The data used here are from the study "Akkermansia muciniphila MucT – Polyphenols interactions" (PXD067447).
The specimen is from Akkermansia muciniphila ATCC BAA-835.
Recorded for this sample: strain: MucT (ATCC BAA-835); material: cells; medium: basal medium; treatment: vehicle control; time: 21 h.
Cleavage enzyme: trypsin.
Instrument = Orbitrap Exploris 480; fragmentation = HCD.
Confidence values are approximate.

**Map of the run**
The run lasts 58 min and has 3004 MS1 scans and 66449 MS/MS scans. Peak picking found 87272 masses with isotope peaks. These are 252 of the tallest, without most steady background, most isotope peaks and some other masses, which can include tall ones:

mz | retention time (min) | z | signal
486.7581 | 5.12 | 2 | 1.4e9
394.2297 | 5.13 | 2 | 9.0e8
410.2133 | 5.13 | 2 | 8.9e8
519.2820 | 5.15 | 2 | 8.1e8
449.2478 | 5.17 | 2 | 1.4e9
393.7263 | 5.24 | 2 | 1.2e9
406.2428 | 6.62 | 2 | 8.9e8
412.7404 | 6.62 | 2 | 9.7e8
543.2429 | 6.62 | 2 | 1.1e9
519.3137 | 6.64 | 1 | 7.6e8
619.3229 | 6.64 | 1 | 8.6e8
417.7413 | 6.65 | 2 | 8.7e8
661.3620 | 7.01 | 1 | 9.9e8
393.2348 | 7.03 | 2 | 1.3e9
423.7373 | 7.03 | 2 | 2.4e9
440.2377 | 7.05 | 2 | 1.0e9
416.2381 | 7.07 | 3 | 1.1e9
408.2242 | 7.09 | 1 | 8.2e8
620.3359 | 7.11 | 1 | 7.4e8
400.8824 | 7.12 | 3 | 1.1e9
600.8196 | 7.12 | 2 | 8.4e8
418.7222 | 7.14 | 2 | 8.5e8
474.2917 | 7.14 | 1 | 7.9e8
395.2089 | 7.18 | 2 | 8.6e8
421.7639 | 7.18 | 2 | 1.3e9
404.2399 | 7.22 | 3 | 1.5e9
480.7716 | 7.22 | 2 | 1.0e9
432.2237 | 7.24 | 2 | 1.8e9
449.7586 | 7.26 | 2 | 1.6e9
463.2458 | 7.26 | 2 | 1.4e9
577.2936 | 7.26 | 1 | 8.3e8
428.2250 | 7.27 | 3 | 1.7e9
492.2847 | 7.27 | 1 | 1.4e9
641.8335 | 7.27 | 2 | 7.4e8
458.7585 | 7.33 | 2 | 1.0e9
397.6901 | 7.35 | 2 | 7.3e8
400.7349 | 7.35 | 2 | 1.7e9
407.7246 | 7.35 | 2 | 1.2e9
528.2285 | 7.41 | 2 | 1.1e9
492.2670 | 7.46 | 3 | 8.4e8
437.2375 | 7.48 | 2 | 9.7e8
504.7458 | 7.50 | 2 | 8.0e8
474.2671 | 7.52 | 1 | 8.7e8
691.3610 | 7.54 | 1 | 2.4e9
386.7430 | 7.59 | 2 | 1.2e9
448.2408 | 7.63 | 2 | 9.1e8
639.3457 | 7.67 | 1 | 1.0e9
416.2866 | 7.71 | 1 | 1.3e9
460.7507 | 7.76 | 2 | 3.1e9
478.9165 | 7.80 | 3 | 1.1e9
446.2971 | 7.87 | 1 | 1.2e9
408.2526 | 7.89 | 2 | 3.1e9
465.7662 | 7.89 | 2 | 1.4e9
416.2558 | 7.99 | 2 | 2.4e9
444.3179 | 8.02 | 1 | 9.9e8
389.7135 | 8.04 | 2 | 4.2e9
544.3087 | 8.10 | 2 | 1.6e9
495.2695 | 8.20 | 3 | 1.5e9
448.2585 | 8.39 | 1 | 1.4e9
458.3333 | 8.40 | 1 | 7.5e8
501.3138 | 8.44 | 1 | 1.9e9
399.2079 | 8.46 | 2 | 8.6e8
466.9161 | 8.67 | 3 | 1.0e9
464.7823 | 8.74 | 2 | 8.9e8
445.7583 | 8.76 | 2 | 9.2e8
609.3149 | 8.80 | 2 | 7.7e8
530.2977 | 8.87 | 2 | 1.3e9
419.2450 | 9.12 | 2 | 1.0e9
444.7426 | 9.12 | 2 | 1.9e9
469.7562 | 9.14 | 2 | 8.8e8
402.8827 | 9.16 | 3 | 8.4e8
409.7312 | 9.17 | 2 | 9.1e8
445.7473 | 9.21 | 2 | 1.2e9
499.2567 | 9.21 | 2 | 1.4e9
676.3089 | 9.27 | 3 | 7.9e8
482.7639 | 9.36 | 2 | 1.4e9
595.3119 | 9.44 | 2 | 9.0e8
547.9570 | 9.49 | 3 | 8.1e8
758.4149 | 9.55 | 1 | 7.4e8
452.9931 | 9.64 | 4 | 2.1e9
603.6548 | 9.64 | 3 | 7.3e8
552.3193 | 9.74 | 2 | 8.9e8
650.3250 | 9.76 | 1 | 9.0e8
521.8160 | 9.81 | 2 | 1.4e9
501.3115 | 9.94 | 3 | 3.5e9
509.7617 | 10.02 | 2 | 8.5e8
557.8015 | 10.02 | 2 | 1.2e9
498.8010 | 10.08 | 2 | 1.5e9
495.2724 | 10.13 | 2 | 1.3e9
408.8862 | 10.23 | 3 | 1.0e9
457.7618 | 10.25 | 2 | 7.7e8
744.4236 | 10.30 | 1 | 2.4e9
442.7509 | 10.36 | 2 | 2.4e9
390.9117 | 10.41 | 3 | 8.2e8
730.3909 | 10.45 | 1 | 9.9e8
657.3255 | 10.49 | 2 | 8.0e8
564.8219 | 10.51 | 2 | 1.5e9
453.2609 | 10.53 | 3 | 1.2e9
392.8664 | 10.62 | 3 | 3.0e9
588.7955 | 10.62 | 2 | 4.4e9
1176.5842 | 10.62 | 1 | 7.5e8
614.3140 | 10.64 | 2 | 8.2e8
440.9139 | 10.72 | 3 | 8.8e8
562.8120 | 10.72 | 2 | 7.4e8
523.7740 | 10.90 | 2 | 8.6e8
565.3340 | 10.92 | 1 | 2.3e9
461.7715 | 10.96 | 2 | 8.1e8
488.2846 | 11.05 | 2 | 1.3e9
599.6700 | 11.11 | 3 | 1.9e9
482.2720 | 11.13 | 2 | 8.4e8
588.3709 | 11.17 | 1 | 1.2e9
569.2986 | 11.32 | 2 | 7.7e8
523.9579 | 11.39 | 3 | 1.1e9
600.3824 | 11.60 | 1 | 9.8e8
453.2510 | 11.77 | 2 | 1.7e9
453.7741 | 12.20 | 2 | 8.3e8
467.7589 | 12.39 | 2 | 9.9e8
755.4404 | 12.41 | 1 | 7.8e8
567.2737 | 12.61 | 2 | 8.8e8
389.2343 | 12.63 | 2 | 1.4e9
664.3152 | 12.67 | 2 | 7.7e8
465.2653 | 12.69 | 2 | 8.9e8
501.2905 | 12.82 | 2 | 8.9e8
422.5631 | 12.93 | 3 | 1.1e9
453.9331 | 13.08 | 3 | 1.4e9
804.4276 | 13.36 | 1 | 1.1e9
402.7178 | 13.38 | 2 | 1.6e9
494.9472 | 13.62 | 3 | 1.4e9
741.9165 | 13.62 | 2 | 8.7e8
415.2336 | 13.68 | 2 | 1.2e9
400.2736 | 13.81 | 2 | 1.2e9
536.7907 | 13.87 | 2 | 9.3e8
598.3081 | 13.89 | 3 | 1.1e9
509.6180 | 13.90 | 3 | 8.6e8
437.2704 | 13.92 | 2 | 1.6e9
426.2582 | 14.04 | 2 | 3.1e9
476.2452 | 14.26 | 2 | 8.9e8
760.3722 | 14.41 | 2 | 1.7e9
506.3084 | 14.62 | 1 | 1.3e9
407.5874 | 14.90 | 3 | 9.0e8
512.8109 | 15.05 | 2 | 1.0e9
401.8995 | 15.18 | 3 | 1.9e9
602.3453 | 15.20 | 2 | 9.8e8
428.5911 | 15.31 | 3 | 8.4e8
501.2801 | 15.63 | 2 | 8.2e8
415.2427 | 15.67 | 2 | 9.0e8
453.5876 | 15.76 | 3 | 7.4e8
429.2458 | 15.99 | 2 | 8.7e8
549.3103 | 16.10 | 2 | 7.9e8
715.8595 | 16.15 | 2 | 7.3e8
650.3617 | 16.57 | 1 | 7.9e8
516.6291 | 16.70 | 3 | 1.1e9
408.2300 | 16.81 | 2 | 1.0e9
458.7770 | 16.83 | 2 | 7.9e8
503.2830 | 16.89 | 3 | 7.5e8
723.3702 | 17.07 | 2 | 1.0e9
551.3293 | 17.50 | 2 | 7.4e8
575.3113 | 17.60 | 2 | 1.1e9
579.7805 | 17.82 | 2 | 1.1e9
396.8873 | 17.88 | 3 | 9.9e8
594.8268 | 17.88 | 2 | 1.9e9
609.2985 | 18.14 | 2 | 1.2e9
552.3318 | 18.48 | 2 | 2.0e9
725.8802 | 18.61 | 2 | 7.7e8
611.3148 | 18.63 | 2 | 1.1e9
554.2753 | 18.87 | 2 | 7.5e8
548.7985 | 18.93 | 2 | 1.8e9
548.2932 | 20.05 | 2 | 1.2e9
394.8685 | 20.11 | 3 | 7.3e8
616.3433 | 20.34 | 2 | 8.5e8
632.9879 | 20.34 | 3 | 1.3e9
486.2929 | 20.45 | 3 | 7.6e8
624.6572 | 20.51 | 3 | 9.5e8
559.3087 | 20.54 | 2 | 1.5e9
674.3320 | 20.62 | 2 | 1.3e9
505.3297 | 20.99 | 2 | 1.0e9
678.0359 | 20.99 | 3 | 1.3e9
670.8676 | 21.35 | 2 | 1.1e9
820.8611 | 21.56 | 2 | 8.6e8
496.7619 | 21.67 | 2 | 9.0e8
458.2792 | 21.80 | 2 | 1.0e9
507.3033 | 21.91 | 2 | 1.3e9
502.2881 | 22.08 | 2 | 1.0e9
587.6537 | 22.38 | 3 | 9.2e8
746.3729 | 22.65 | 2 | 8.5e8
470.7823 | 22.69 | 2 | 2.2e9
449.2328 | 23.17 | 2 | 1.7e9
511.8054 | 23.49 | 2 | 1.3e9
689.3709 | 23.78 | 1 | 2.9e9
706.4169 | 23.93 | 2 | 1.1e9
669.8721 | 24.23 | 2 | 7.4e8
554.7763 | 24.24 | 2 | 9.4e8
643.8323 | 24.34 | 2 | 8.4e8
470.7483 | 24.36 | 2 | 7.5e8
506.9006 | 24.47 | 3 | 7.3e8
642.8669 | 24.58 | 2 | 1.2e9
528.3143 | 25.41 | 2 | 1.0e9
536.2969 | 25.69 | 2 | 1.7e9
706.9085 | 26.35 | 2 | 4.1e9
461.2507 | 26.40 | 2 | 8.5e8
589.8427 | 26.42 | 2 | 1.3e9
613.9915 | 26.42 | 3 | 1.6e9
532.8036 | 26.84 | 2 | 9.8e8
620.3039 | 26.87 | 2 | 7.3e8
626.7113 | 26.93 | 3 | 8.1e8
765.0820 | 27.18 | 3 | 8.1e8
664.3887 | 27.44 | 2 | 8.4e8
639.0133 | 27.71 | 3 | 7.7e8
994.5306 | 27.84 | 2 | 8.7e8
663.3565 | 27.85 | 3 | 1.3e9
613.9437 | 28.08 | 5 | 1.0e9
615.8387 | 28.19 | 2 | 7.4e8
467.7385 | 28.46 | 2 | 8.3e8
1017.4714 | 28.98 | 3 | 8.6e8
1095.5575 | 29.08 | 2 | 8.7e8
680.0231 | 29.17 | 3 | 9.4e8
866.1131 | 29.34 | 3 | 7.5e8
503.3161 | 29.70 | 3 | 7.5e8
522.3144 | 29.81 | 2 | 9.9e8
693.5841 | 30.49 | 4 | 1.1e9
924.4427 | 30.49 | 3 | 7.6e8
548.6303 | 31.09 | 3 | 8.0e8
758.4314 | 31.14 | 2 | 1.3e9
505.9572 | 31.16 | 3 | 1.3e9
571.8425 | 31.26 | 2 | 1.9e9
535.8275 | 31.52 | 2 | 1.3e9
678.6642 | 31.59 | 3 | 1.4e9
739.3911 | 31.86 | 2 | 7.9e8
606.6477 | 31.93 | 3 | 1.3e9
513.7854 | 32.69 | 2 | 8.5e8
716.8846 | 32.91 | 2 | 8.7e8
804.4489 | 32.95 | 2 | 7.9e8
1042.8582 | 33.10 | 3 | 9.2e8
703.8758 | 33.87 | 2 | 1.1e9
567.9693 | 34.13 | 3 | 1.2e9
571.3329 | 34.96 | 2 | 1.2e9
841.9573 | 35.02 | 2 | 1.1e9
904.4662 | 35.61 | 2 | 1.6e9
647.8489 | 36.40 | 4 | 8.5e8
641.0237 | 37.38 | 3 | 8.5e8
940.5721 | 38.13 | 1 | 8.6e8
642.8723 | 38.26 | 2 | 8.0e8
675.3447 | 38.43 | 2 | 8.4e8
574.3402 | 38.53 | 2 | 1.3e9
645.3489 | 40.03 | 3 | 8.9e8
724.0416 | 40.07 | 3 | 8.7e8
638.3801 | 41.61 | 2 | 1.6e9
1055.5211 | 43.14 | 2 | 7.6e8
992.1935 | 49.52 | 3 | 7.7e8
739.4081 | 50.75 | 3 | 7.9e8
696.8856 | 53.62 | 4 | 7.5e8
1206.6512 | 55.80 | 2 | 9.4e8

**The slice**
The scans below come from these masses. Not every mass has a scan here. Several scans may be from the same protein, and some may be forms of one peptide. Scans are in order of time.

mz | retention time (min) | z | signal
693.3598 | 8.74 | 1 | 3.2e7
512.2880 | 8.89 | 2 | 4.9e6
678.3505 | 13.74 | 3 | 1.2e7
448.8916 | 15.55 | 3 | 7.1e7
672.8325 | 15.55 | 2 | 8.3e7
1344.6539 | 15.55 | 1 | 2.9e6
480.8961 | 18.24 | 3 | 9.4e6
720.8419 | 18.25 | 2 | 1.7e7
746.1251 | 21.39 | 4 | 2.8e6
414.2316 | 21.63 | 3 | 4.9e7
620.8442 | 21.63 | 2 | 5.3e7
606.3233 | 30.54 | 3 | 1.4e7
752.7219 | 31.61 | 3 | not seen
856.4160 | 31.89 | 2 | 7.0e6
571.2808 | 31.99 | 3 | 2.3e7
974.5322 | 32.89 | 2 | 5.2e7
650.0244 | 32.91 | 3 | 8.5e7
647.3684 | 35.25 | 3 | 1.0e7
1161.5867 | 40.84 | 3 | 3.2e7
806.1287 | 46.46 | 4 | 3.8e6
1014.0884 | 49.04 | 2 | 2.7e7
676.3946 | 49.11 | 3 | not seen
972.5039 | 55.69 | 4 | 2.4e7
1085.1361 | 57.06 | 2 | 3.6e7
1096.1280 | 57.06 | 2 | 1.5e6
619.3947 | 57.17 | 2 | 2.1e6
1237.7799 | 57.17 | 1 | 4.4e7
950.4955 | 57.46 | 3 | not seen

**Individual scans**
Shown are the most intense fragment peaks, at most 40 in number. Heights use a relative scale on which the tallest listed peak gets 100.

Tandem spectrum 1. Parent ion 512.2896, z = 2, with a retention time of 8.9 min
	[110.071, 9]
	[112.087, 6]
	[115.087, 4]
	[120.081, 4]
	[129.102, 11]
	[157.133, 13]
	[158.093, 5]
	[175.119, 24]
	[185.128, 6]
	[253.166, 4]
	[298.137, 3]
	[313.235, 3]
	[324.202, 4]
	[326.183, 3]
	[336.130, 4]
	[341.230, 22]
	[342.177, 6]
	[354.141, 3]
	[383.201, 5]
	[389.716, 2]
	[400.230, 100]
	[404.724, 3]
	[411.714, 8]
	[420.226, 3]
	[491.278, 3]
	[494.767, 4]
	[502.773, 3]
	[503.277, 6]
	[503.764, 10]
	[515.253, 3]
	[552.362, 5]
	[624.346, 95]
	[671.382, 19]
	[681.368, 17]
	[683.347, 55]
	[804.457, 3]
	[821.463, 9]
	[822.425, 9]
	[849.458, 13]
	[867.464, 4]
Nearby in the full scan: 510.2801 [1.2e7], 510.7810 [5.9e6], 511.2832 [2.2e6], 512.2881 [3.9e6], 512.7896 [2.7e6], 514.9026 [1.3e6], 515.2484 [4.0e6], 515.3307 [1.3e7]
Peptide: ALRPADGPAR (confidence 99%)
Protein: Biotin/lipoyl attachment domain-containing protein (Amuc_0947, B2UQP4)
Identified fragments:
- 112.09: imm(R-NH3)
- 157.13: a2+
- 158.09: y1-NH3+
- 175.12: y1+
- 185.13: b2+
- 313.24: a3+
- 324.20: b3-NH3+
- 326.18: y3-NH3+
- 341.23: b3+
- 342.18: y7++
- 383.20: y4-NH3+
- 389.72: b8++
- 400.23: y4+
- 411.71: y8-NH3++
- 420.23: y8++
- 515.25: y5+
- 624.35: b6+
- 681.37: b7+
- 683.35: y7+
- 821.46: a9+
- 822.43: y8-NH3+
- 849.46: b9+

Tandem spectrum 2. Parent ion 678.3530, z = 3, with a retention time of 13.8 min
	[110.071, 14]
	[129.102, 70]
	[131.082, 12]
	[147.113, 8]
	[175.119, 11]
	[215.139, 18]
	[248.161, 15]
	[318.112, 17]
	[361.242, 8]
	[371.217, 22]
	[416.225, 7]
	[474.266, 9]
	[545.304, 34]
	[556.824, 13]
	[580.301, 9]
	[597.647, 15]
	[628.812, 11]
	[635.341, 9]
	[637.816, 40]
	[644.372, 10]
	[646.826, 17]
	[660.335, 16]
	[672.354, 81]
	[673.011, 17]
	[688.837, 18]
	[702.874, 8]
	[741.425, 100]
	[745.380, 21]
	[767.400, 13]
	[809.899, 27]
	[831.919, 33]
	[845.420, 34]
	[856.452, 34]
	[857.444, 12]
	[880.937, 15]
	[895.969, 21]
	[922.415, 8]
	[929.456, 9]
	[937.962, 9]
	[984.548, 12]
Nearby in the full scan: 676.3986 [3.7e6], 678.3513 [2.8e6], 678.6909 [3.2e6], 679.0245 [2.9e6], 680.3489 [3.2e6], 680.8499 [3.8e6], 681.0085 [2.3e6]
Peptide: ELKEEYEKKDPVAVAER (confidence 90%)
Protein: 2-oxoisovalerate dehydrogenase subunit alpha (Amuc_0887, B2UQI5)
Identified fragments:
- 175.12: y1+
- 215.14: a2+
- 371.22: y7++
- 474.27: y4+
- 545.30: y5+
- 556.82: y10++
- 580.30: b9-H2O++
- 597.65: y15+++
- 635.34: y16+++
- 637.82: b10-H2O++
- 644.37: y6+
- 646.83: b10++
- 672.35: parent-H2O+++
- 702.87: y12++
- 741.43: y7+
- 767.40: y13++
- 831.92: y14++
- 856.45: y8+
- 895.97: y15++
- 984.55: y9+

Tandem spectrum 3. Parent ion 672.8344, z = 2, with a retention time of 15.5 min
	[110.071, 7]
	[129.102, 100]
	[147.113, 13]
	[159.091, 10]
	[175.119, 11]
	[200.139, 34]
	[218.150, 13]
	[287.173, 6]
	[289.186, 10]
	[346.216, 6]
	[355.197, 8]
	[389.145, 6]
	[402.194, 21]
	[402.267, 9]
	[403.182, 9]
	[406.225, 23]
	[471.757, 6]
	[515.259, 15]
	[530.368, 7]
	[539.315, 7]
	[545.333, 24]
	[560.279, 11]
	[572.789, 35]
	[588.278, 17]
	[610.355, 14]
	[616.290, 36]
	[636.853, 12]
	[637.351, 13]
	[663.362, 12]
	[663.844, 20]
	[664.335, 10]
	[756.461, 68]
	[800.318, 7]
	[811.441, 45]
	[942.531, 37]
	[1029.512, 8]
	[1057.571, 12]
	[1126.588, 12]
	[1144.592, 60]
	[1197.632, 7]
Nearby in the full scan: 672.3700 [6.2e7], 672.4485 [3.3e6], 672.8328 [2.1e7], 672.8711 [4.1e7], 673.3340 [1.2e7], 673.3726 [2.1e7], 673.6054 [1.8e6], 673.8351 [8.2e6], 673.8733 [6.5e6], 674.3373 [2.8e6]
Peptide: LSDSMHEGTVLR (confidence 99%)
Protein: Biotin/lipoyl attachment domain-containing protein (Amuc_0947, B2UQP4)
Identified fragments:
- 110.07: imm(H)
- 175.12: y1+
- 403.18: b4+
- 406.23: y7++
- 515.26: y9++
- 616.29: y11++
- 800.32: b7+
- 811.44: y7+
- 1029.51: y9+
Probably mixed in: AKSDWPEKLAAK, charge 2, m/z 672.37; its peaks: y1+ 147.11, b2+ 200.14, y2+ 218.15, b3+ 287.17, y3+ 289.19, y4+ 402.27, y5+ 530.37, b5+ 588.28, y7+ 756.46, y9+ 1057.57, b10+ 1126.59, y10+ 1144.59, b11+ 1197.63

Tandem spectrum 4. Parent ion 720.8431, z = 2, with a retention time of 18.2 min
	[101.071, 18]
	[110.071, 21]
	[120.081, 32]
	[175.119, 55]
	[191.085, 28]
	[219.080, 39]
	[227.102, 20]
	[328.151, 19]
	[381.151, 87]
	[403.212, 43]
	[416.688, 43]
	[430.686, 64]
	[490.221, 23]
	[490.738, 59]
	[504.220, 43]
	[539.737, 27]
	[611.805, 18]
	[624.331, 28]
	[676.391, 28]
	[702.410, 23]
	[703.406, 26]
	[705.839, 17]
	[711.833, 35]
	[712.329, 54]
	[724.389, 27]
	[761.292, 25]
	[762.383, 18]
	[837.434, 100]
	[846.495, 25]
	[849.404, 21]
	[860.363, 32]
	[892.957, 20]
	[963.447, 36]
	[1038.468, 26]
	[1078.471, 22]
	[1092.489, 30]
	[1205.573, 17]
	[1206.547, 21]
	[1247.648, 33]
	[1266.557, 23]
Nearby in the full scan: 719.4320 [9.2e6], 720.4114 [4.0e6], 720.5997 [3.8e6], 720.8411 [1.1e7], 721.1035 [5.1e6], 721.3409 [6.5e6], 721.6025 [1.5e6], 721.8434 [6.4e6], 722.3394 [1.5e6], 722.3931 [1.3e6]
Peptide: AM(+15.99)LENSGYRPMR (confidence 65%) / SMLENSGYRPMR (confidence 10%) / other (confidence 25%)
More than one sequence is compatible with the scan.
Identified fragments, assuming the first:
- 175.12: y1+
- 191.09: a2+
- 219.08: b2+
- 403.21: y3+
- 490.74: y8++
- 611.81: y10++
- 711.83: parent-H2O++
- 712.33: parent-NH3++
- 849.40: y7-NH3+
- 963.45: y8-NH3+
- 1038.47: b9+
- 1092.49: y9-NH3+
- 1205.57: y10-NH3+
- 1266.56: b11+

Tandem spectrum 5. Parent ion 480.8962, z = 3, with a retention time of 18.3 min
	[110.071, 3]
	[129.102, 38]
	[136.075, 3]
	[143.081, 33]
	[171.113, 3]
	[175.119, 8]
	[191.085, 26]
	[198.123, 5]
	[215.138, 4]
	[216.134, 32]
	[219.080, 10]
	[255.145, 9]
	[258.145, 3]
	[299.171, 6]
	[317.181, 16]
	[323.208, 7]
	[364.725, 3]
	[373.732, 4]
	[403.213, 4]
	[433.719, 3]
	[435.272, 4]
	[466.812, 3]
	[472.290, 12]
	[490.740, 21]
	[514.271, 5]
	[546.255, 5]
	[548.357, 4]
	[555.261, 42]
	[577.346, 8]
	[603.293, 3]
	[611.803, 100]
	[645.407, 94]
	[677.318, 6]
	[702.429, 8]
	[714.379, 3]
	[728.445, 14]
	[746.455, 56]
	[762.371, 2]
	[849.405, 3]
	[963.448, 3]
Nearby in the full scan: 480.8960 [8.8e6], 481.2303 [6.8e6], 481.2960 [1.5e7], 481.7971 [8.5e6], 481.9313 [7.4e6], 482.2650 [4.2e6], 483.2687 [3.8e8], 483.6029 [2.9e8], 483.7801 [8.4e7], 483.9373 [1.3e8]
Peptide: SMLENSGYRPMR (confidence 95%)
Protein: NlpC/P60 domain-containing protein (Amuc_2135, B2UPR6)
Identified fragments:
- 136.08: imm(Y)
- 175.12: y1+
- 191.09: a2+
- 219.08: b2+
- 403.21: y3+
- 433.72: y7++
- 490.74: y8++
- 546.26: y9-H2O++
- 555.26: y9++
- 603.29: y10-NH3++
- 611.80: y10++
- 677.32: y11++
- 762.37: y6-NH3+
- 849.41: y7-NH3+
- 963.45: y8-NH3+
Probably mixed in: SKTPIIFR, charge 2, m/z 481.30; its peaks: b2+ 216.13, b3+ 317.18, y3+ 435.27, y4+ 548.36, y5+ 645.41, y6+ 746.46

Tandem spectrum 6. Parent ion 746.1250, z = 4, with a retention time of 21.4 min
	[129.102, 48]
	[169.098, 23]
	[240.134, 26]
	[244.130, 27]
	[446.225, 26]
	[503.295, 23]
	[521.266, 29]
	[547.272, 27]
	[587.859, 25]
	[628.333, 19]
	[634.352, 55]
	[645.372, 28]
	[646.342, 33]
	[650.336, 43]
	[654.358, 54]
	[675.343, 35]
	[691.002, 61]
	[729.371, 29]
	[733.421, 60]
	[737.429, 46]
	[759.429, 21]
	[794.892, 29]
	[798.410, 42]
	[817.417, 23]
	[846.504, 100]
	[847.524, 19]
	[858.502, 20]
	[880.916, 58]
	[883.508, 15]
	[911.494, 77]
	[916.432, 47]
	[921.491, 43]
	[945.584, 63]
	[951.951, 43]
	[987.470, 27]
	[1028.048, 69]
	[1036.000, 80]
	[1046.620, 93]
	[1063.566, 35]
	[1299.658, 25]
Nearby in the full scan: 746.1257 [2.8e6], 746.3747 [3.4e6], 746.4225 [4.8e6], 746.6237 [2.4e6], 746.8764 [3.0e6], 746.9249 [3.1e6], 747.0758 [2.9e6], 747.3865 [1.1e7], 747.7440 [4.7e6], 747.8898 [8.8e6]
Peptide: LKADAANGGLPAAAGDMGTPEKQAAGDAAVSR (confidence 90%)
Protein: NlpC/P60 domain-containing protein (Amuc_2135, B2UPR6)
Identified fragments:
- 240.13: PAA internal
- 503.30: y5+
- 650.34: y13++
- 675.34: y7+
- 691.00: y22+++
- 729.37: y15++
- 794.89: y16++
- 798.41: b9+
- 817.42: y9+
- 880.92: y18++
- 911.49: b10+
- 916.43: y19++
- 951.95: y20++
- 987.47: y21++
- 1036.00: y22++
- 1299.66: y13+
Probably mixed in: TTDKTVLVLSSATR, charge 2, m/z 746.42; its peaks: b4+ 446.23, y5+ 521.27, b5+ 547.27, y6+ 634.35, b6+ 646.34, y7+ 733.42, b7+ 759.43, y8+ 846.50, y10+ 1046.62

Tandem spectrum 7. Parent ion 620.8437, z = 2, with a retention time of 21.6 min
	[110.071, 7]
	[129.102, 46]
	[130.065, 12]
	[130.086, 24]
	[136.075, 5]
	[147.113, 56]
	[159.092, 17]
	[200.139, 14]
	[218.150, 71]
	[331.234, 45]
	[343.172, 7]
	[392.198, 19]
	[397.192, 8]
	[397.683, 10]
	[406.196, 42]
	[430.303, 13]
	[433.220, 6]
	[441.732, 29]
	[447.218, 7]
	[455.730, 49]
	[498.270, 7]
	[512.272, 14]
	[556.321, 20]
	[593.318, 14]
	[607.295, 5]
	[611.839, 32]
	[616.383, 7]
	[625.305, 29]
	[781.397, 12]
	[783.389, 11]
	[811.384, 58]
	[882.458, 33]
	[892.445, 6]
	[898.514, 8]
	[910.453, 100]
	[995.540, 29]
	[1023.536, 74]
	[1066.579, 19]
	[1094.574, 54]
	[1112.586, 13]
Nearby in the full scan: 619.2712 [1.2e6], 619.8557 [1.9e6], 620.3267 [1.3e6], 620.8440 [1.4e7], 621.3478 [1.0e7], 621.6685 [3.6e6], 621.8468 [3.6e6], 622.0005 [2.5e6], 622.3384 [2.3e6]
Peptide: EGRGPQWVLAK (confidence 99%)
Protein: 2-oxoisovalerate dehydrogenase subunit alpha (Amuc_0887, B2UQI5)
Identified fragments:
- 129.10: y1-H2O+
- 130.09: y1-NH3+
- 147.11: y1+
- 159.09: imm(W)
- 200.14: y2-H2O+
- 218.15: y2+
- 331.23: y3+
- 343.17: b3+
- 397.19: b7-H2O++
- 397.68: b7-NH3++
- 406.20: b7++
- 430.30: y4+
- 447.22: b8-NH3++
- 455.73: b8++
- 512.27: b9++
- 556.32: y10++
- 607.30: b6-H2O+
- 611.84: parent-H2O++
- 616.38: y5+
- 625.31: b6+
- 783.39: a7+
- 811.38: b7+
- 882.46: a8+
- 892.45: b8-H2O+
- 898.51: y8+
- 910.45: b8+
- 995.54: a9+
- 1023.54: b9+
- 1066.58: a10+
- 1094.57: b10+

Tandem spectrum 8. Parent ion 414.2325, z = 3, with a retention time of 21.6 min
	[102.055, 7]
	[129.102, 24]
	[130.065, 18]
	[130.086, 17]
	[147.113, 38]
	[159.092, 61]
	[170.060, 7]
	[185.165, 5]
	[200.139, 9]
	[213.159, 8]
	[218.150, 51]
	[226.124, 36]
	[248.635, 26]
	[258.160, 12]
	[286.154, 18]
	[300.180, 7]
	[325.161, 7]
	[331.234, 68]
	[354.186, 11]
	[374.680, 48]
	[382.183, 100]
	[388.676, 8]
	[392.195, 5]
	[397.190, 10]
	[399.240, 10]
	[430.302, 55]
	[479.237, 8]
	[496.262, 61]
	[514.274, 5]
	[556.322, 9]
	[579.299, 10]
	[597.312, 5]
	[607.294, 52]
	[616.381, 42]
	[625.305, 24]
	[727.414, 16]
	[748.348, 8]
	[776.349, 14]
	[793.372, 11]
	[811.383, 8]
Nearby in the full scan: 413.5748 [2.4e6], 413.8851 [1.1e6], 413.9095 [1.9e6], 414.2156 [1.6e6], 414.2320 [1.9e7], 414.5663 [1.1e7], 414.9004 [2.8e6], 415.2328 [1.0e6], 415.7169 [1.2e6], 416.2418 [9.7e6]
The same neutral mass as scan 7, in a different charge state and at about the same time. The peaks in common include that scan's b6+, b7+, y1+, y2+, y3+, y4+, y5+ and y10++.
Peptide: EGRGPQWVLAK (confidence 99%)
Protein: 2-oxoisovalerate dehydrogenase subunit alpha (Amuc_0887, B2UQI5)
Identified fragments:
- 102.06: a1+
- 129.10: y1-H2O+
- 130.09: y1-NH3+
- 147.11: y1+
- 159.09: imm(W)
- 185.17: VL-CO internal
- 200.14: y2-H2O+
- 213.16: VL internal
- 218.15: y2+
- 258.16: WV-CO internal
- 286.15: WV internal
- 300.18: y5-NH3++
- 325.16: b3-H2O+
- 331.23: y3+
- 382.18: b4-H2O+
- 397.19: b7-H2O++
- 399.24: WVL internal
- 430.30: y4+
- 479.24: b5-H2O+
- 556.32: y10++
- 597.31: a6+
- 607.29: b6-H2O+
- 616.38: y5+
- 625.31: b6+
- 727.41: y6-NH3+
- 793.37: b7-H2O+
- 811.38: b7+

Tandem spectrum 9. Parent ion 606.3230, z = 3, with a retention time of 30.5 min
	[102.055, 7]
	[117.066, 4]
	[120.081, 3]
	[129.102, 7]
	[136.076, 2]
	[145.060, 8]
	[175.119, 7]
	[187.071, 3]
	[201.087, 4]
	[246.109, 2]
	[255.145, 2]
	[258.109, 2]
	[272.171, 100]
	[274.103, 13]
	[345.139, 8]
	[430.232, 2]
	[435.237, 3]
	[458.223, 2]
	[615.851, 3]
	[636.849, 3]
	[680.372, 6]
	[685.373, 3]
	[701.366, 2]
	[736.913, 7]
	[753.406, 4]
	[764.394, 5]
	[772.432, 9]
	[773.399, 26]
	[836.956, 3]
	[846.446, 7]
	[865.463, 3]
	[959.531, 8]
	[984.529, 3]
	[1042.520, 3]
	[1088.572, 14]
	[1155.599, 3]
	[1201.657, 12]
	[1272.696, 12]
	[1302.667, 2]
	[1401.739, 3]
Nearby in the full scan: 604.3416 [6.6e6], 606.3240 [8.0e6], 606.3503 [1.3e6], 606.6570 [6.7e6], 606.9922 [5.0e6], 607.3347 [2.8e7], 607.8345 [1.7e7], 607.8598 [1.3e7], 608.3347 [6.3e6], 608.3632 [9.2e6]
Peptide: SGEALELGRELFKDPR (confidence 99%)
Protein: Tetratricopeptide repeat protein (Amuc_1857, B2UN60)
Identified fragments:
- 102.06: imm(E)
- 117.07: a2+
- 120.08: imm(F)
- 145.06: b2+
- 175.12: y1+
- 187.07: GE internal
- 201.09: EA internal
- 246.11: a3+
- 255.15: y2-NH3+
- 258.11: GEA internal
- 272.17: y2+
- 274.10: b3+
- 345.14: b4+
- 430.23: a5+
- 458.22: b5+
- 615.85: y10++
- 680.37: y11++
- 736.91: y12++
- 764.39: b14-H2O++
- 772.43: y13++
- 773.40: b14++
- 836.96: y14++
- 865.46: y15++
- 1042.52: b10+
- 1155.60: b11+
- 1302.67: b12+

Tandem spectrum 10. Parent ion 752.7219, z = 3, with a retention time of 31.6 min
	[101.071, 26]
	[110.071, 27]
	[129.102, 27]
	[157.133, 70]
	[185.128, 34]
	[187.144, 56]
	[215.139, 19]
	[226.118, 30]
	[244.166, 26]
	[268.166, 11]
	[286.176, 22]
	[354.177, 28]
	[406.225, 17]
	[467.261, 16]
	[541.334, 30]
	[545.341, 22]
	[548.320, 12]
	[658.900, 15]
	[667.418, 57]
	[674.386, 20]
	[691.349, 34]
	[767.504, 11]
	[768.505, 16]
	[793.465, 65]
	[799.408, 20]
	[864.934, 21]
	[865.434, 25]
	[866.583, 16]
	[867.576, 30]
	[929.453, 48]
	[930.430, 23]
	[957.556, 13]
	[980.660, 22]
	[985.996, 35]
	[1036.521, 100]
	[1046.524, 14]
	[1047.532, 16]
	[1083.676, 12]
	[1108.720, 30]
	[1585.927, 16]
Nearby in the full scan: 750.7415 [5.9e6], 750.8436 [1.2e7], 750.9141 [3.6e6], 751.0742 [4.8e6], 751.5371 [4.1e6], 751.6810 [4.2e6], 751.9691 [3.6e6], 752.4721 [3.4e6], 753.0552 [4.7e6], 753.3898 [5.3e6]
Peptide: AITIEMPRLSDSMHEGTVLR (confidence 90%)
Protein: Biotin/lipoyl attachment domain-containing protein (Amuc_0947, B2UQP4)
Identified fragments:
- 110.07: imm(H)
- 157.13: a2+
- 185.13: b2+
- 268.17: b3-H2O+
- 286.18: b3+
- 406.23: y7++
- 545.34: y5+
- 674.39: y6+
- 691.35: y18+++
- 799.41: y14++
- 864.93: y15++
- 865.43: y15++ M+1
- 929.45: y16++
- 986.00: y17++
- 1036.52: y18++

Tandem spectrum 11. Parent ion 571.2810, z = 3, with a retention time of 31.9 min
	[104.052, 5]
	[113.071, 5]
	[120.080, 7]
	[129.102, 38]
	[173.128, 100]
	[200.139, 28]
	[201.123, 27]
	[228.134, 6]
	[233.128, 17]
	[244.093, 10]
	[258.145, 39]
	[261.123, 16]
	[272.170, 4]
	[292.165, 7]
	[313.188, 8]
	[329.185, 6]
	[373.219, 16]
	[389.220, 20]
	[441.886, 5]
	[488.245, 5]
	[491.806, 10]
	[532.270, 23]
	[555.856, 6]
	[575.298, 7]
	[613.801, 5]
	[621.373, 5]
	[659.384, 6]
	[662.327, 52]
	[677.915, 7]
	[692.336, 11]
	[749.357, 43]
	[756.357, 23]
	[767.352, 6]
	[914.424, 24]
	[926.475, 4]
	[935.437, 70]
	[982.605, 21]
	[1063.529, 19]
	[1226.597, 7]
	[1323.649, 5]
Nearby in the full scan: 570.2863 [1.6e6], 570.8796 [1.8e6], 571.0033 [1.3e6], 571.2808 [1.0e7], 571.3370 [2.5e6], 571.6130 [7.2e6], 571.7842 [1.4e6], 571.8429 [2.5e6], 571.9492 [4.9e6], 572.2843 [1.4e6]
Peptide: SIGMPYKWGGFDTPR (confidence 99%)
Protein: NlpC/P60 domain-containing protein (Amuc_2135, B2UPR6)
Identified fragments:
- 104.05: imm(M)
- 120.08: imm(F)
- 173.13: a2+
- 201.12: b2+
- 233.13: PY-CO internal
- 258.15: b3+
- 261.12: PY internal
- 272.17: y2+
- 292.17: YK internal
- 373.22: y3+
- 389.22: PYK internal
- 488.25: y4+
- 532.27: y9++
- 575.30: PYKW internal
- 613.80: y10++
- 662.33: y11++
- 692.34: y6+
- 749.36: y7+
- 756.36: y13++
- 935.44: y8+
- 1063.53: y9+
- 1226.60: y10+
- 1323.65: y11+

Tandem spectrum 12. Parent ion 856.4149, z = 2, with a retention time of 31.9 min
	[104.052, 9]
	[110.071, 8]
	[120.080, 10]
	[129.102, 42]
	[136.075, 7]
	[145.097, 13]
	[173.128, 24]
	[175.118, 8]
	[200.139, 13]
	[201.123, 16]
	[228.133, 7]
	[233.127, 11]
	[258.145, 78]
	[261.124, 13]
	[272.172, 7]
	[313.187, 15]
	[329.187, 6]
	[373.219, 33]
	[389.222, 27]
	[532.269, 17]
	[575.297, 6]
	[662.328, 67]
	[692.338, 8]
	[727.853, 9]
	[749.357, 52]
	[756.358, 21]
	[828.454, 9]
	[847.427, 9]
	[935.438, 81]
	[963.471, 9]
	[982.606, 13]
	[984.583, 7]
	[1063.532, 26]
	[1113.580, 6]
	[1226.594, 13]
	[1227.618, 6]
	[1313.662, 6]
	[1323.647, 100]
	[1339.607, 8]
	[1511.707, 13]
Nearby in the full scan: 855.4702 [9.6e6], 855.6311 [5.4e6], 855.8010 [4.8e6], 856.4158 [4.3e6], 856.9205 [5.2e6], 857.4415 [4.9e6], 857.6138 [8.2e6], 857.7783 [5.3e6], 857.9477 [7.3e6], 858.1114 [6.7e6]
Same neutral mass as scan 11, in a different charge state and at about the same time. Recurring here: that scan's y7+, y8+, y9+, y9++, y10+, y11+, y11++ and y13++.
Peptide: SIGMPYKWGGFDTPR (confidence 99%)
Protein: NlpC/P60 domain-containing protein (Amuc_2135, B2UPR6)
Identified fragments:
- 104.05: imm(M)
- 120.08: imm(F)
- 136.08: imm(Y)
- 173.13: a2+
- 175.12: y1+
- 201.12: b2+
- 233.13: PY-CO internal
- 258.15: b3+
- 261.12: PY internal
- 272.17: y2+
- 373.22: y3+
- 532.27: y9++
- 575.30: PYKW internal
- 662.33: y11++
- 692.34: y6+
- 727.85: y12++
- 749.36: y7+
- 756.36: y13++
- 935.44: y8+
- 963.47: b8+
- 1063.53: y9+
- 1226.59: y10+
- 1323.65: y11+
- 1339.61: b12+
- 1511.71: y13+

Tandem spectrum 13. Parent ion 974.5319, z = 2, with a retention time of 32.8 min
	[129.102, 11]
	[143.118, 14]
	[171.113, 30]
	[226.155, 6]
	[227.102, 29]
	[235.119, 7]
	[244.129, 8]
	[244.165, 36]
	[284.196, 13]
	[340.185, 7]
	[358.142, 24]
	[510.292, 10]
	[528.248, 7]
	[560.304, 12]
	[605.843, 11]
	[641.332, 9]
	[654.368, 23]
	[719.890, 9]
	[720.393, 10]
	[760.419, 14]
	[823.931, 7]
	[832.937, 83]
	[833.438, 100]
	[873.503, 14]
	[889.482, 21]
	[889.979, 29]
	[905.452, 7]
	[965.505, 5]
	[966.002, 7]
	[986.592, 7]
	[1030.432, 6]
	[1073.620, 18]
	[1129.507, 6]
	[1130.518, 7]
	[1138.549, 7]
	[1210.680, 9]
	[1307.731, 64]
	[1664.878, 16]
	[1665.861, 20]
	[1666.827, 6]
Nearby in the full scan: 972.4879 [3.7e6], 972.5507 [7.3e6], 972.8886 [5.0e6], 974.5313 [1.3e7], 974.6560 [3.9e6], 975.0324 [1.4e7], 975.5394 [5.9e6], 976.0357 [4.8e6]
Peptide: AVLPEMPHSIISIGGTTPK (confidence 99%)
Protein: Biotin/lipoyl attachment domain-containing protein (Amuc_0947, B2UQP4)
Identified fragments:
- 129.10: y1-H2O+
- 143.12: a2+
- 171.11: b2+
- 226.16: y2-H2O+
- 227.10: PE internal
- 235.12: PH internal
- 244.17: y2+
- 284.20: b3+
- 340.19: LPE internal
- 358.14: PEM internal
- 510.29: b5+
- 560.30: y6+
- 605.84: y12++
- 641.33: b6+
- 654.37: y13++
- 719.89: y14++
- 720.39: y14++ M+1
- 760.42: y8+
- 823.93: y16-H2O++
- 832.94: y16++
- 833.44: y16++ M+1
- 873.50: y9+
- 889.48: y17++
- 889.98: y17++ M+1
- 986.59: y10+
- 1073.62: y11+
- 1210.68: y12+
- 1307.73: y13+
- 1664.88: y16+

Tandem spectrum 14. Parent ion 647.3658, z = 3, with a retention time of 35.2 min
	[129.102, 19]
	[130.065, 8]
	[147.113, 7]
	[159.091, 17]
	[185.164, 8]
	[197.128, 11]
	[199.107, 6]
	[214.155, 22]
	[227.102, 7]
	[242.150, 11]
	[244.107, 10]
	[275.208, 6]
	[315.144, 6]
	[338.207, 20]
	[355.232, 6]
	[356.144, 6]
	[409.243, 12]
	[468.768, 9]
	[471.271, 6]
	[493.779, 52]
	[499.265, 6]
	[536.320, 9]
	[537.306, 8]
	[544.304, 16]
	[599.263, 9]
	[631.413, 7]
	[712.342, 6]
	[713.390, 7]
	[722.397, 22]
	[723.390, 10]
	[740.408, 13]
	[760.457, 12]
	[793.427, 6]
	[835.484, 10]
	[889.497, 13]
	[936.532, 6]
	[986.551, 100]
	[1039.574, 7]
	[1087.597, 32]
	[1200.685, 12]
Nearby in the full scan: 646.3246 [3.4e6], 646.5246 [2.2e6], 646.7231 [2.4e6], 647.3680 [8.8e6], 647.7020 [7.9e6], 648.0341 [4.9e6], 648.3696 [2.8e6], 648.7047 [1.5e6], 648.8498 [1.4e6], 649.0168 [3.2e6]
Peptide: QLLAAGWLTPEETAALKK (confidence 99%)
Protein: 2-oxoisovalerate dehydrogenase subunit alpha (Amuc_0887, B2UQI5)
Identified fragments:
- 129.10: y1-H2O+
- 147.11: y1+
- 159.09: imm(W)
- 199.11: TP internal
- 214.16: a2+
- 227.10: PE internal
- 242.15: b2+
- 244.11: GW internal
- 275.21: y2+
- 315.14: AGW internal
- 338.21: b3-NH3+
- 355.23: b3+
- 356.14: PEE internal
- 409.24: b4-NH3+
- 493.78: y9++
- 536.32: b6-H2O+
- 537.31: b6-NH3+
- 544.30: y10++
- 599.26: PEETAA internal
- 631.41: y6+
- 713.39: y13-H2O++
- 722.40: y13++
- 740.41: b7+
- 760.46: y7+
- 793.43: y15++
- 835.48: b8-H2O+
- 889.50: y8+
- 936.53: b9-H2O+
- 986.55: y9+
- 1087.60: y10+
- 1200.69: y11+

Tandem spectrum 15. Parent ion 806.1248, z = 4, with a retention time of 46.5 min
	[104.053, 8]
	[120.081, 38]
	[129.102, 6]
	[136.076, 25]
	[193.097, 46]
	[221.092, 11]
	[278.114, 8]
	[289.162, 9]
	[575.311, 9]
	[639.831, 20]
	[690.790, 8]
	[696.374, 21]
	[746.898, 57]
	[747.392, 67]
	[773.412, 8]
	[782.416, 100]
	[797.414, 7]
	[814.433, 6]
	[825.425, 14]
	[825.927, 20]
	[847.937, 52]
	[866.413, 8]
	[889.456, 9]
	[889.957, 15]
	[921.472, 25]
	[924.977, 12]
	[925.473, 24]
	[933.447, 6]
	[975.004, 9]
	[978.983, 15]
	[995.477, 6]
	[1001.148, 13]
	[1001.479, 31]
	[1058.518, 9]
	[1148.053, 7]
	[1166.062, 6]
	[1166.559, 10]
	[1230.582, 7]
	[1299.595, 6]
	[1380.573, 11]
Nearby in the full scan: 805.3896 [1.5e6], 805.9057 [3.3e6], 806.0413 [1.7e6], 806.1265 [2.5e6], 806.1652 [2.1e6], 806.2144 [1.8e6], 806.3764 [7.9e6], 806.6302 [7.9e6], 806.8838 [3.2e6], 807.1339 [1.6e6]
Peptide: GYGFTVHETDGTDFMATLETFRTAVNNAR (confidence 90%)
Protein: 2-oxoisovalerate dehydrogenase subunit alpha (Amuc_0887, B2UQI5)
Identified fragments:
- 104.05: imm(M)
- 120.08: imm(F)
- 136.08: imm(Y)
- 193.10: a2+
- 221.09: b2+
- 278.11: b3+
- 575.31: y10++
- 639.83: y11++
- 690.79: b13++
- 696.37: y12++
- 746.90: y13++
- 773.41: y14-H2O++
- 782.42: y14++
- 847.94: y15++
- 866.41: y23+++
- 921.47: y16++
- 978.98: y17++
- 1001.15: y27+++
- 1001.48: y27+++ M+1
- 1166.06: y21++
- 1166.56: y21++ M+1
- 1230.58: y22++
- 1380.57: b13+

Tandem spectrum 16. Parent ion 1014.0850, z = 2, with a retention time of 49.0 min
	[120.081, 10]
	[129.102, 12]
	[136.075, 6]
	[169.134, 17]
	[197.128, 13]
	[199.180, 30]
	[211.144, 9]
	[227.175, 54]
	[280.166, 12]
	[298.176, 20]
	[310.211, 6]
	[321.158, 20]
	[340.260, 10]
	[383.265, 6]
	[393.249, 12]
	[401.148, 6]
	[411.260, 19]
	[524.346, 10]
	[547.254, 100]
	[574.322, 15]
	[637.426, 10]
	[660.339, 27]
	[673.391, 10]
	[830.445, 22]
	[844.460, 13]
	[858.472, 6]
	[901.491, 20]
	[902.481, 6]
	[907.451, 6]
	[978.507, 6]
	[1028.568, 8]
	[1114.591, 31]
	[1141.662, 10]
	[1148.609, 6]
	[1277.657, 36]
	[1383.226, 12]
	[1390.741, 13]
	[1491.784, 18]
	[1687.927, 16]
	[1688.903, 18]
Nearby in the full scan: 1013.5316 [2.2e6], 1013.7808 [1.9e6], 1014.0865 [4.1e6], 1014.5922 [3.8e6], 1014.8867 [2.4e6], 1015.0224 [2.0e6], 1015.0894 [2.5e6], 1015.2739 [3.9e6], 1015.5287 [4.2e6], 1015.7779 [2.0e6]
Peptide: LILPVTLYVNAGILPEC(+71.04)K (confidence 75%) / other (confidence 25%)
Protein: Biotin/lipoyl attachment domain-containing protein (Amuc_0947, B2UQP4), if the peptide is right
Identified fragments:
- 129.10: y1-H2O+
- 136.08: imm(Y)
- 169.13: PV-CO internal
- 197.13: PV internal
- 199.18: a2+
- 211.14: LP internal
- 227.18: b2+
- 280.17: PVT-H2O internal
- 298.18: PVT internal
- 310.21: LPV internal
- 321.16: y2+
- 340.26: b3+
- 401.15: PEC(+71.04) internal
- 411.26: LPVT internal
- 547.25: y4+
- 574.32: PVTLY internal
- 637.43: b6+
- 660.34: y5+
- 673.39: PVTLYV internal
- 830.45: y7+
- 844.46: y15++
- 901.49: y8+
- 1114.59: y10+
- 1277.66: y11+
- 1390.74: y12+
- 1491.78: y13+
- 1687.93: y15+

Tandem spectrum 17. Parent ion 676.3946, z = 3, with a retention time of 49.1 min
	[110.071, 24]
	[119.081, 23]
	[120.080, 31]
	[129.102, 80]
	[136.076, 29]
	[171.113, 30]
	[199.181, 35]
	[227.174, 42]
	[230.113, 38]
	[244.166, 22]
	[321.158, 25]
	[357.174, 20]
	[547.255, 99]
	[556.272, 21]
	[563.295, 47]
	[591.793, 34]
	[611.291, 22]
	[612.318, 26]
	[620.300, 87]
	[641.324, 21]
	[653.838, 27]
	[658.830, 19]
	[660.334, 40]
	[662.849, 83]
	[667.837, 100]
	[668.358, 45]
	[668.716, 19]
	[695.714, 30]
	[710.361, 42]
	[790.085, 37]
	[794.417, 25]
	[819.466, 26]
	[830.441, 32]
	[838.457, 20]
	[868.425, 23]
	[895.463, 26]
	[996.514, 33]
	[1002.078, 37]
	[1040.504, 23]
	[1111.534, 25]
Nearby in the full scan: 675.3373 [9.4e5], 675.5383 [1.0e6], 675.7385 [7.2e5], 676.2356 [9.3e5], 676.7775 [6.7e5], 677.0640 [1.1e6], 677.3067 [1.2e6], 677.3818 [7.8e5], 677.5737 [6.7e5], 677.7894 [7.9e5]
Peptide: LILPVTLYVNAGILPEC(+71.04)K (confidence 35%) / other (confidence 65%)
Protein: Biotin/lipoyl attachment domain-containing protein (Amuc_0947, B2UQP4), if the peptide is right
Identified fragments:
- 129.10: y1-H2O+
- 136.08: imm(Y)
- 199.18: a2+
- 227.17: b2+
- 321.16: y2+
- 547.26: y4+
- 660.33: y5+
- 830.44: y7+

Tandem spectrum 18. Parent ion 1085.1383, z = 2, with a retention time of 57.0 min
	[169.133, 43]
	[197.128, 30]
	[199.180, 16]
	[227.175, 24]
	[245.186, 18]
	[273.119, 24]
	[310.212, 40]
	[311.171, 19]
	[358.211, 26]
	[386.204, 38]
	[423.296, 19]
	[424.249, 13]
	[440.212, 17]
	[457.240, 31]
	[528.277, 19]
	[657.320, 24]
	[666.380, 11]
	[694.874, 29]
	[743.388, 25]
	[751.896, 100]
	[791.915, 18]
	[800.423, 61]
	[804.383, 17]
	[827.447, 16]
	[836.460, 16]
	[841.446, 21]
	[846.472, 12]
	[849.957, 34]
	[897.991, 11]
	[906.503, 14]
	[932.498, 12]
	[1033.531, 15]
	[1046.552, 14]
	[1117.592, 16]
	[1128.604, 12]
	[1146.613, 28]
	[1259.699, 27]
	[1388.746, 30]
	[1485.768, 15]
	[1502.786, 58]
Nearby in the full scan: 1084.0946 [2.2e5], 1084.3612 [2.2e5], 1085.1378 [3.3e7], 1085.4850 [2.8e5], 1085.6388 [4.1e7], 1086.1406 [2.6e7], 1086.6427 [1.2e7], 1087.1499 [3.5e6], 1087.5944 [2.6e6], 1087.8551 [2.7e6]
Peptide: ASNIAAEFKTLLENPVLLLL (confidence 90%)
Protein: Biotin/lipoyl attachment domain-containing protein (Amuc_0947, B2UQP4)
Identified fragments:
- 169.13: PV-CO internal
- 197.13: PV internal
- 227.18: y2-H2O+
- 245.19: y2+
- 273.12: b3+
- 310.21: PVL internal
- 311.17: NPV internal
- 358.21: a4+
- 386.20: b4+
- 423.30: PVLL internal
- 440.21: b5-NH3+
- 457.24: b5+
- 528.28: b6+
- 657.32: b7+
- 694.87: b13++
- 743.39: b14-NH3++
- 751.90: b14++
- 791.92: b15-NH3++
- 800.42: b15++
- 804.38: b8+
- 841.45: b16-NH3++
- 849.96: b16++
- 897.99: b17-NH3++
- 906.50: b17++
- 1033.53: b10+
- 1128.60: b11-H2O+
- 1146.61: b11+
- 1259.70: b12+
- 1388.75: b13+
- 1485.77: b14-NH3+
- 1502.79: b14+

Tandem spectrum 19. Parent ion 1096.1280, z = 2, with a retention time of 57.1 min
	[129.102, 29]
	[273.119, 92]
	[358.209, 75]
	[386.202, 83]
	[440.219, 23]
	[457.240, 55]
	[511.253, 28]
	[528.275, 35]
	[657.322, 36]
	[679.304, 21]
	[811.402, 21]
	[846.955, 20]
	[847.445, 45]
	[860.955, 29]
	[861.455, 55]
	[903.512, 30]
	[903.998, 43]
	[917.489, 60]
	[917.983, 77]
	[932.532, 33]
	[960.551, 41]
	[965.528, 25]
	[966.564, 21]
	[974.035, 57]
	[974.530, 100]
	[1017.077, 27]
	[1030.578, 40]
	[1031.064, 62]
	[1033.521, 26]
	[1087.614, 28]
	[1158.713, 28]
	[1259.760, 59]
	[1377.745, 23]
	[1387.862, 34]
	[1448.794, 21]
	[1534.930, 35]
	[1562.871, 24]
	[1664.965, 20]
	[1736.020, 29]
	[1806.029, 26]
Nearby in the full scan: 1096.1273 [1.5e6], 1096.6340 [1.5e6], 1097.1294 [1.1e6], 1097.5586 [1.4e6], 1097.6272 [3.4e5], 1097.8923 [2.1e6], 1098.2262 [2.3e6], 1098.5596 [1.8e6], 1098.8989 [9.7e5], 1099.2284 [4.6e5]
Compared with scan 18, this peptide measures about 21.98 Da heavier. Recurring here: that scan's b3+, b4+, b5+, b6+, b7+ and b10+. Shifted by that mass, divided by the ion's charge: scan 18's b15++ to 811.40, b16++ to 860.96, b17++ to 917.49.
Peptide: ASNIAAEFKTLLENPVLLLL plus a sodium ion in place of a proton (+21.982 Da), site not determined (confidence 90%)
Protein: Biotin/lipoyl attachment domain-containing protein (Amuc_0947, B2UQP4)
Identified fragments:
- 273.12: b3+
- 358.21: a4+
- 386.20: b4+
- 440.22: b5-NH3+
- 457.24: b5+
- 511.25: b6-NH3+
- 528.28: b6+
- 657.32: b7+
- 811.40: b15++
- 860.96: b16++
- 861.46: b16++ M+1
- 903.51: y16++
- 917.49: b17++
- 917.98: b17++ M+1
- 932.53: y8+
- 965.53: b18-NH3++
- 974.04: b18++
- 974.53: b18++ M+1
- 1017.08: y18++
- 1030.58: b19++
- 1033.52: b10+
- 1087.61: parent-NH3++
- 1158.71: y10+
- 1259.76: y11+
- 1387.86: y12+
- 1534.93: y13+
- 1806.03: y16+

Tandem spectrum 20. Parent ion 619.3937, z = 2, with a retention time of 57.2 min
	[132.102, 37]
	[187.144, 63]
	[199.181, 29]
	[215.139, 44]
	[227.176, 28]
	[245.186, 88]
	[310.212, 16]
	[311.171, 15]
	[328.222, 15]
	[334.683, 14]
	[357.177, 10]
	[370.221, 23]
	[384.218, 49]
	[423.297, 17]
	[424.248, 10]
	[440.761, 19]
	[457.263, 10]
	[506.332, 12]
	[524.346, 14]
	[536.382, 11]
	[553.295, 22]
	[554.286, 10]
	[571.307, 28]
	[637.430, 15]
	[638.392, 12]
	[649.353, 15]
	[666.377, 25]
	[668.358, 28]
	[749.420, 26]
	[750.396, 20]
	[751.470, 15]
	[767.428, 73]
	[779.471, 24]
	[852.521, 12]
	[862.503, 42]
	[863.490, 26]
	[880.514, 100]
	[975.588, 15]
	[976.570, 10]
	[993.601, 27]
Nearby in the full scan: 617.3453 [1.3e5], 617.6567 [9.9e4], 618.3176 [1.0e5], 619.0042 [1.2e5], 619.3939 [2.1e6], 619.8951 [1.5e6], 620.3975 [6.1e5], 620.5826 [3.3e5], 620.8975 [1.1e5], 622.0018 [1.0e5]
Relative to scan 18, the neutral mass is about 931.49 Da lighter. Recurring here: that scan's y2+. Moved by the same mass: scan 18's b13+ to 457.26 (b4+ here), b14+ to 571.31 (b5+ here).
Peptide: TLLENPVLLLL (confidence 99%)
Protein: Biotin/lipoyl attachment domain-containing protein (Amuc_0947, B2UQP4)
Identified fragments:
- 132.10: y1+
- 187.14: a2+
- 215.14: b2+
- 227.18: y2-H2O+
- 245.19: y2+
- 310.21: b3-H2O+
- 311.17: NPV internal
- 328.22: b3+
- 357.18: LEN internal
- 423.30: PVLL internal
- 457.26: b4+
- 536.38: PVLLL internal
- 553.30: b5-H2O+
- 554.29: b5-NH3+
- 571.31: b5+
- 668.36: b6+
- 749.42: b7-H2O+
- 750.40: b7-NH3+
- 767.43: b7+
- 852.52: a8+
- 862.50: b8-H2O+
- 863.49: b8-NH3+
- 880.51: b8+
- 975.59: b9-H2O+
- 976.57: b9-NH3+
- 993.60: b9+

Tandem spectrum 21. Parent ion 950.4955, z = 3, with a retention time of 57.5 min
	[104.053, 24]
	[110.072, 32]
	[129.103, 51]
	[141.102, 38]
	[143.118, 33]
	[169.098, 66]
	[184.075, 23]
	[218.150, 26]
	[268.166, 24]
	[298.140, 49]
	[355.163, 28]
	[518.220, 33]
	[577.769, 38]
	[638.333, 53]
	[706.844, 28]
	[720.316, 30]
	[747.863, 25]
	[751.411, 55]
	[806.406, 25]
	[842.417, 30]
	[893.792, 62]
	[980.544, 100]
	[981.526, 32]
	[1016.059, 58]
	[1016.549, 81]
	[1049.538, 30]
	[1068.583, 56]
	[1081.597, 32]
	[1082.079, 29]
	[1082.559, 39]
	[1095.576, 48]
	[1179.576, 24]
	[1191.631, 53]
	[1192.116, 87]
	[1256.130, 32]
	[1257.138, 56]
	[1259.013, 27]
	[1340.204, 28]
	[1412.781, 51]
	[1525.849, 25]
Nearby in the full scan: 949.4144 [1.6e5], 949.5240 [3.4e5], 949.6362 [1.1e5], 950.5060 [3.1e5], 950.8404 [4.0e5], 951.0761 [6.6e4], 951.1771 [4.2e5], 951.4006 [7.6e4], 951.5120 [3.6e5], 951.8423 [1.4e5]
Peptide: GLPAEGYMAPISHLGSTVAFVIGCLFAK (confidence 99%)
Protein: 2-oxoisovalerate dehydrogenase subunit alpha (Amuc_0887, B2UQI5)
Identified fragments:
- 104.05: imm(M)
- 110.07: imm(H)
- 129.10: y1-H2O+
- 141.10: PA-CO internal
- 143.12: a2+
- 169.10: PA internal
- 218.15: y2+
- 268.17: b3+
- 298.14: PAE internal
- 355.16: PAEG internal
- 638.33: y6+
- 747.86: b15++
- 751.41: y7+
- 893.79: y26+++
- 980.54: y19++
- 1016.06: y20++
- 1068.58: y10+
- 1081.60: y21++
- 1191.63: y23++
- 1256.13: y24++
- 1340.20: y26++
- 1412.78: y14+
- 1525.85: y15+

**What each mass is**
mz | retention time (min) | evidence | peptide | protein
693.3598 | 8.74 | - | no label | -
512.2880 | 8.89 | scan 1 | ALRPADGPAR | Biotin/lipoyl attachment domain-containing protein (B2UQP4)
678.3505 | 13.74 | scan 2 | ELKEEYEKKDPVAVAER | 2-oxoisovalerate dehydrogenase subunit alpha (B2UQI5)
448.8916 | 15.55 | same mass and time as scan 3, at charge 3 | LSDSMHEGTVLR | Biotin/lipoyl attachment domain-containing protein (B2UQP4)
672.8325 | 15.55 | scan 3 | LSDSMHEGTVLR | Biotin/lipoyl attachment domain-containing protein (B2UQP4)
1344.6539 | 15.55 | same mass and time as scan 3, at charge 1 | LSDSMHEGTVLR | Biotin/lipoyl attachment domain-containing protein (B2UQP4)
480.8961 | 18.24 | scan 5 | SMLENSGYRPMR | NlpC/P60 domain-containing protein (B2UPR6)
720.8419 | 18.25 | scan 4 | AM(+15.99)LENSGYRPMR (uncertain) | -
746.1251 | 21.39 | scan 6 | LKADAANGGLPAAAGDMGTPEKQAAGDAAVSR | NlpC/P60 domain-containing protein (B2UPR6)
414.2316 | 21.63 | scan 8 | EGRGPQWVLAK | 2-oxoisovalerate dehydrogenase subunit alpha (B2UQI5)
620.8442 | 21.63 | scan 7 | EGRGPQWVLAK | 2-oxoisovalerate dehydrogenase subunit alpha (B2UQI5)
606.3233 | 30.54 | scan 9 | SGEALELGRELFKDPR | Tetratricopeptide repeat protein (B2UN60)
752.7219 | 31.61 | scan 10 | AITIEMPRLSDSMHEGTVLR | Biotin/lipoyl attachment domain-containing protein (B2UQP4)
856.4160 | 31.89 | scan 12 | SIGMPYKWGGFDTPR | NlpC/P60 domain-containing protein (B2UPR6)
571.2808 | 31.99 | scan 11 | SIGMPYKWGGFDTPR | NlpC/P60 domain-containing protein (B2UPR6)
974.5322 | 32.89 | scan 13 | AVLPEMPHSIISIGGTTPK | Biotin/lipoyl attachment domain-containing protein (B2UQP4)
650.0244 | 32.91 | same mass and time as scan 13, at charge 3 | AVLPEMPHSIISIGGTTPK | Biotin/lipoyl attachment domain-containing protein (B2UQP4)
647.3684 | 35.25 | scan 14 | QLLAAGWLTPEETAALKK | 2-oxoisovalerate dehydrogenase subunit alpha (B2UQI5)
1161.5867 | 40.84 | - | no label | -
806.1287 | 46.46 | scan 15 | GYGFTVHETDGTDFMATLETFRTAVNNAR | 2-oxoisovalerate dehydrogenase subunit alpha (B2UQI5)
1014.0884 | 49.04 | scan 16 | LILPVTLYVNAGILPEC(+71.04)K (uncertain) | Biotin/lipoyl attachment domain-containing protein (B2UQP4), if the peptide is right
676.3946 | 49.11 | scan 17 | LILPVTLYVNAGILPEC(+71.04)K (only a guess) | Biotin/lipoyl attachment domain-containing protein (B2UQP4), if the peptide is right
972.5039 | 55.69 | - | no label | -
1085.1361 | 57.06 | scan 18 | ASNIAAEFKTLLENPVLLLL | Biotin/lipoyl attachment domain-containing protein (B2UQP4)
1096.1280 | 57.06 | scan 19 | ASNIAAEFKTLLENPVLLLL, carrying a sodium ion in place of a proton (+21.982 Da) at an undetermined site | Biotin/lipoyl attachment domain-containing protein (B2UQP4)
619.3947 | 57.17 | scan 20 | TLLENPVLLLL | Biotin/lipoyl attachment domain-containing protein (B2UQP4)
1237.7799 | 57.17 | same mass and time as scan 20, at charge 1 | TLLENPVLLLL | Biotin/lipoyl attachment domain-containing protein (B2UQP4)
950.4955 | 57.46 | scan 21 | GLPAEGYMAPISHLGSTVAFVIGCLFAK | 2-oxoisovalerate dehydrogenase subunit alpha (B2UQI5)

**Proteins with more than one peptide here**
- Scans 1, 3, 10, 13, 18, 19 and 20: 6 peptides of Biotin/lipoyl attachment domain-containing protein (Amuc_0947, B2UQP4). These scans cover residues 2-21, 130-139, 279-297 and 327-346 of its 346 residues. Scans 16 and 17 may belong here too.
- Scans 2, 7, 8, 14, 15 and 21: 5 peptides of 2-oxoisovalerate dehydrogenase subunit alpha (Amuc_0887, B2UQI5). These scans cover residues 90-117, 186-225 and 244-278 of its 312 residues.
- Scans 5, 6, 11 and 12: 3 peptides of NlpC/P60 domain-containing protein (Amuc_2135, B2UPR6). These scans cover residues 88-102, 108-139 and 226-237 of its 243 residues.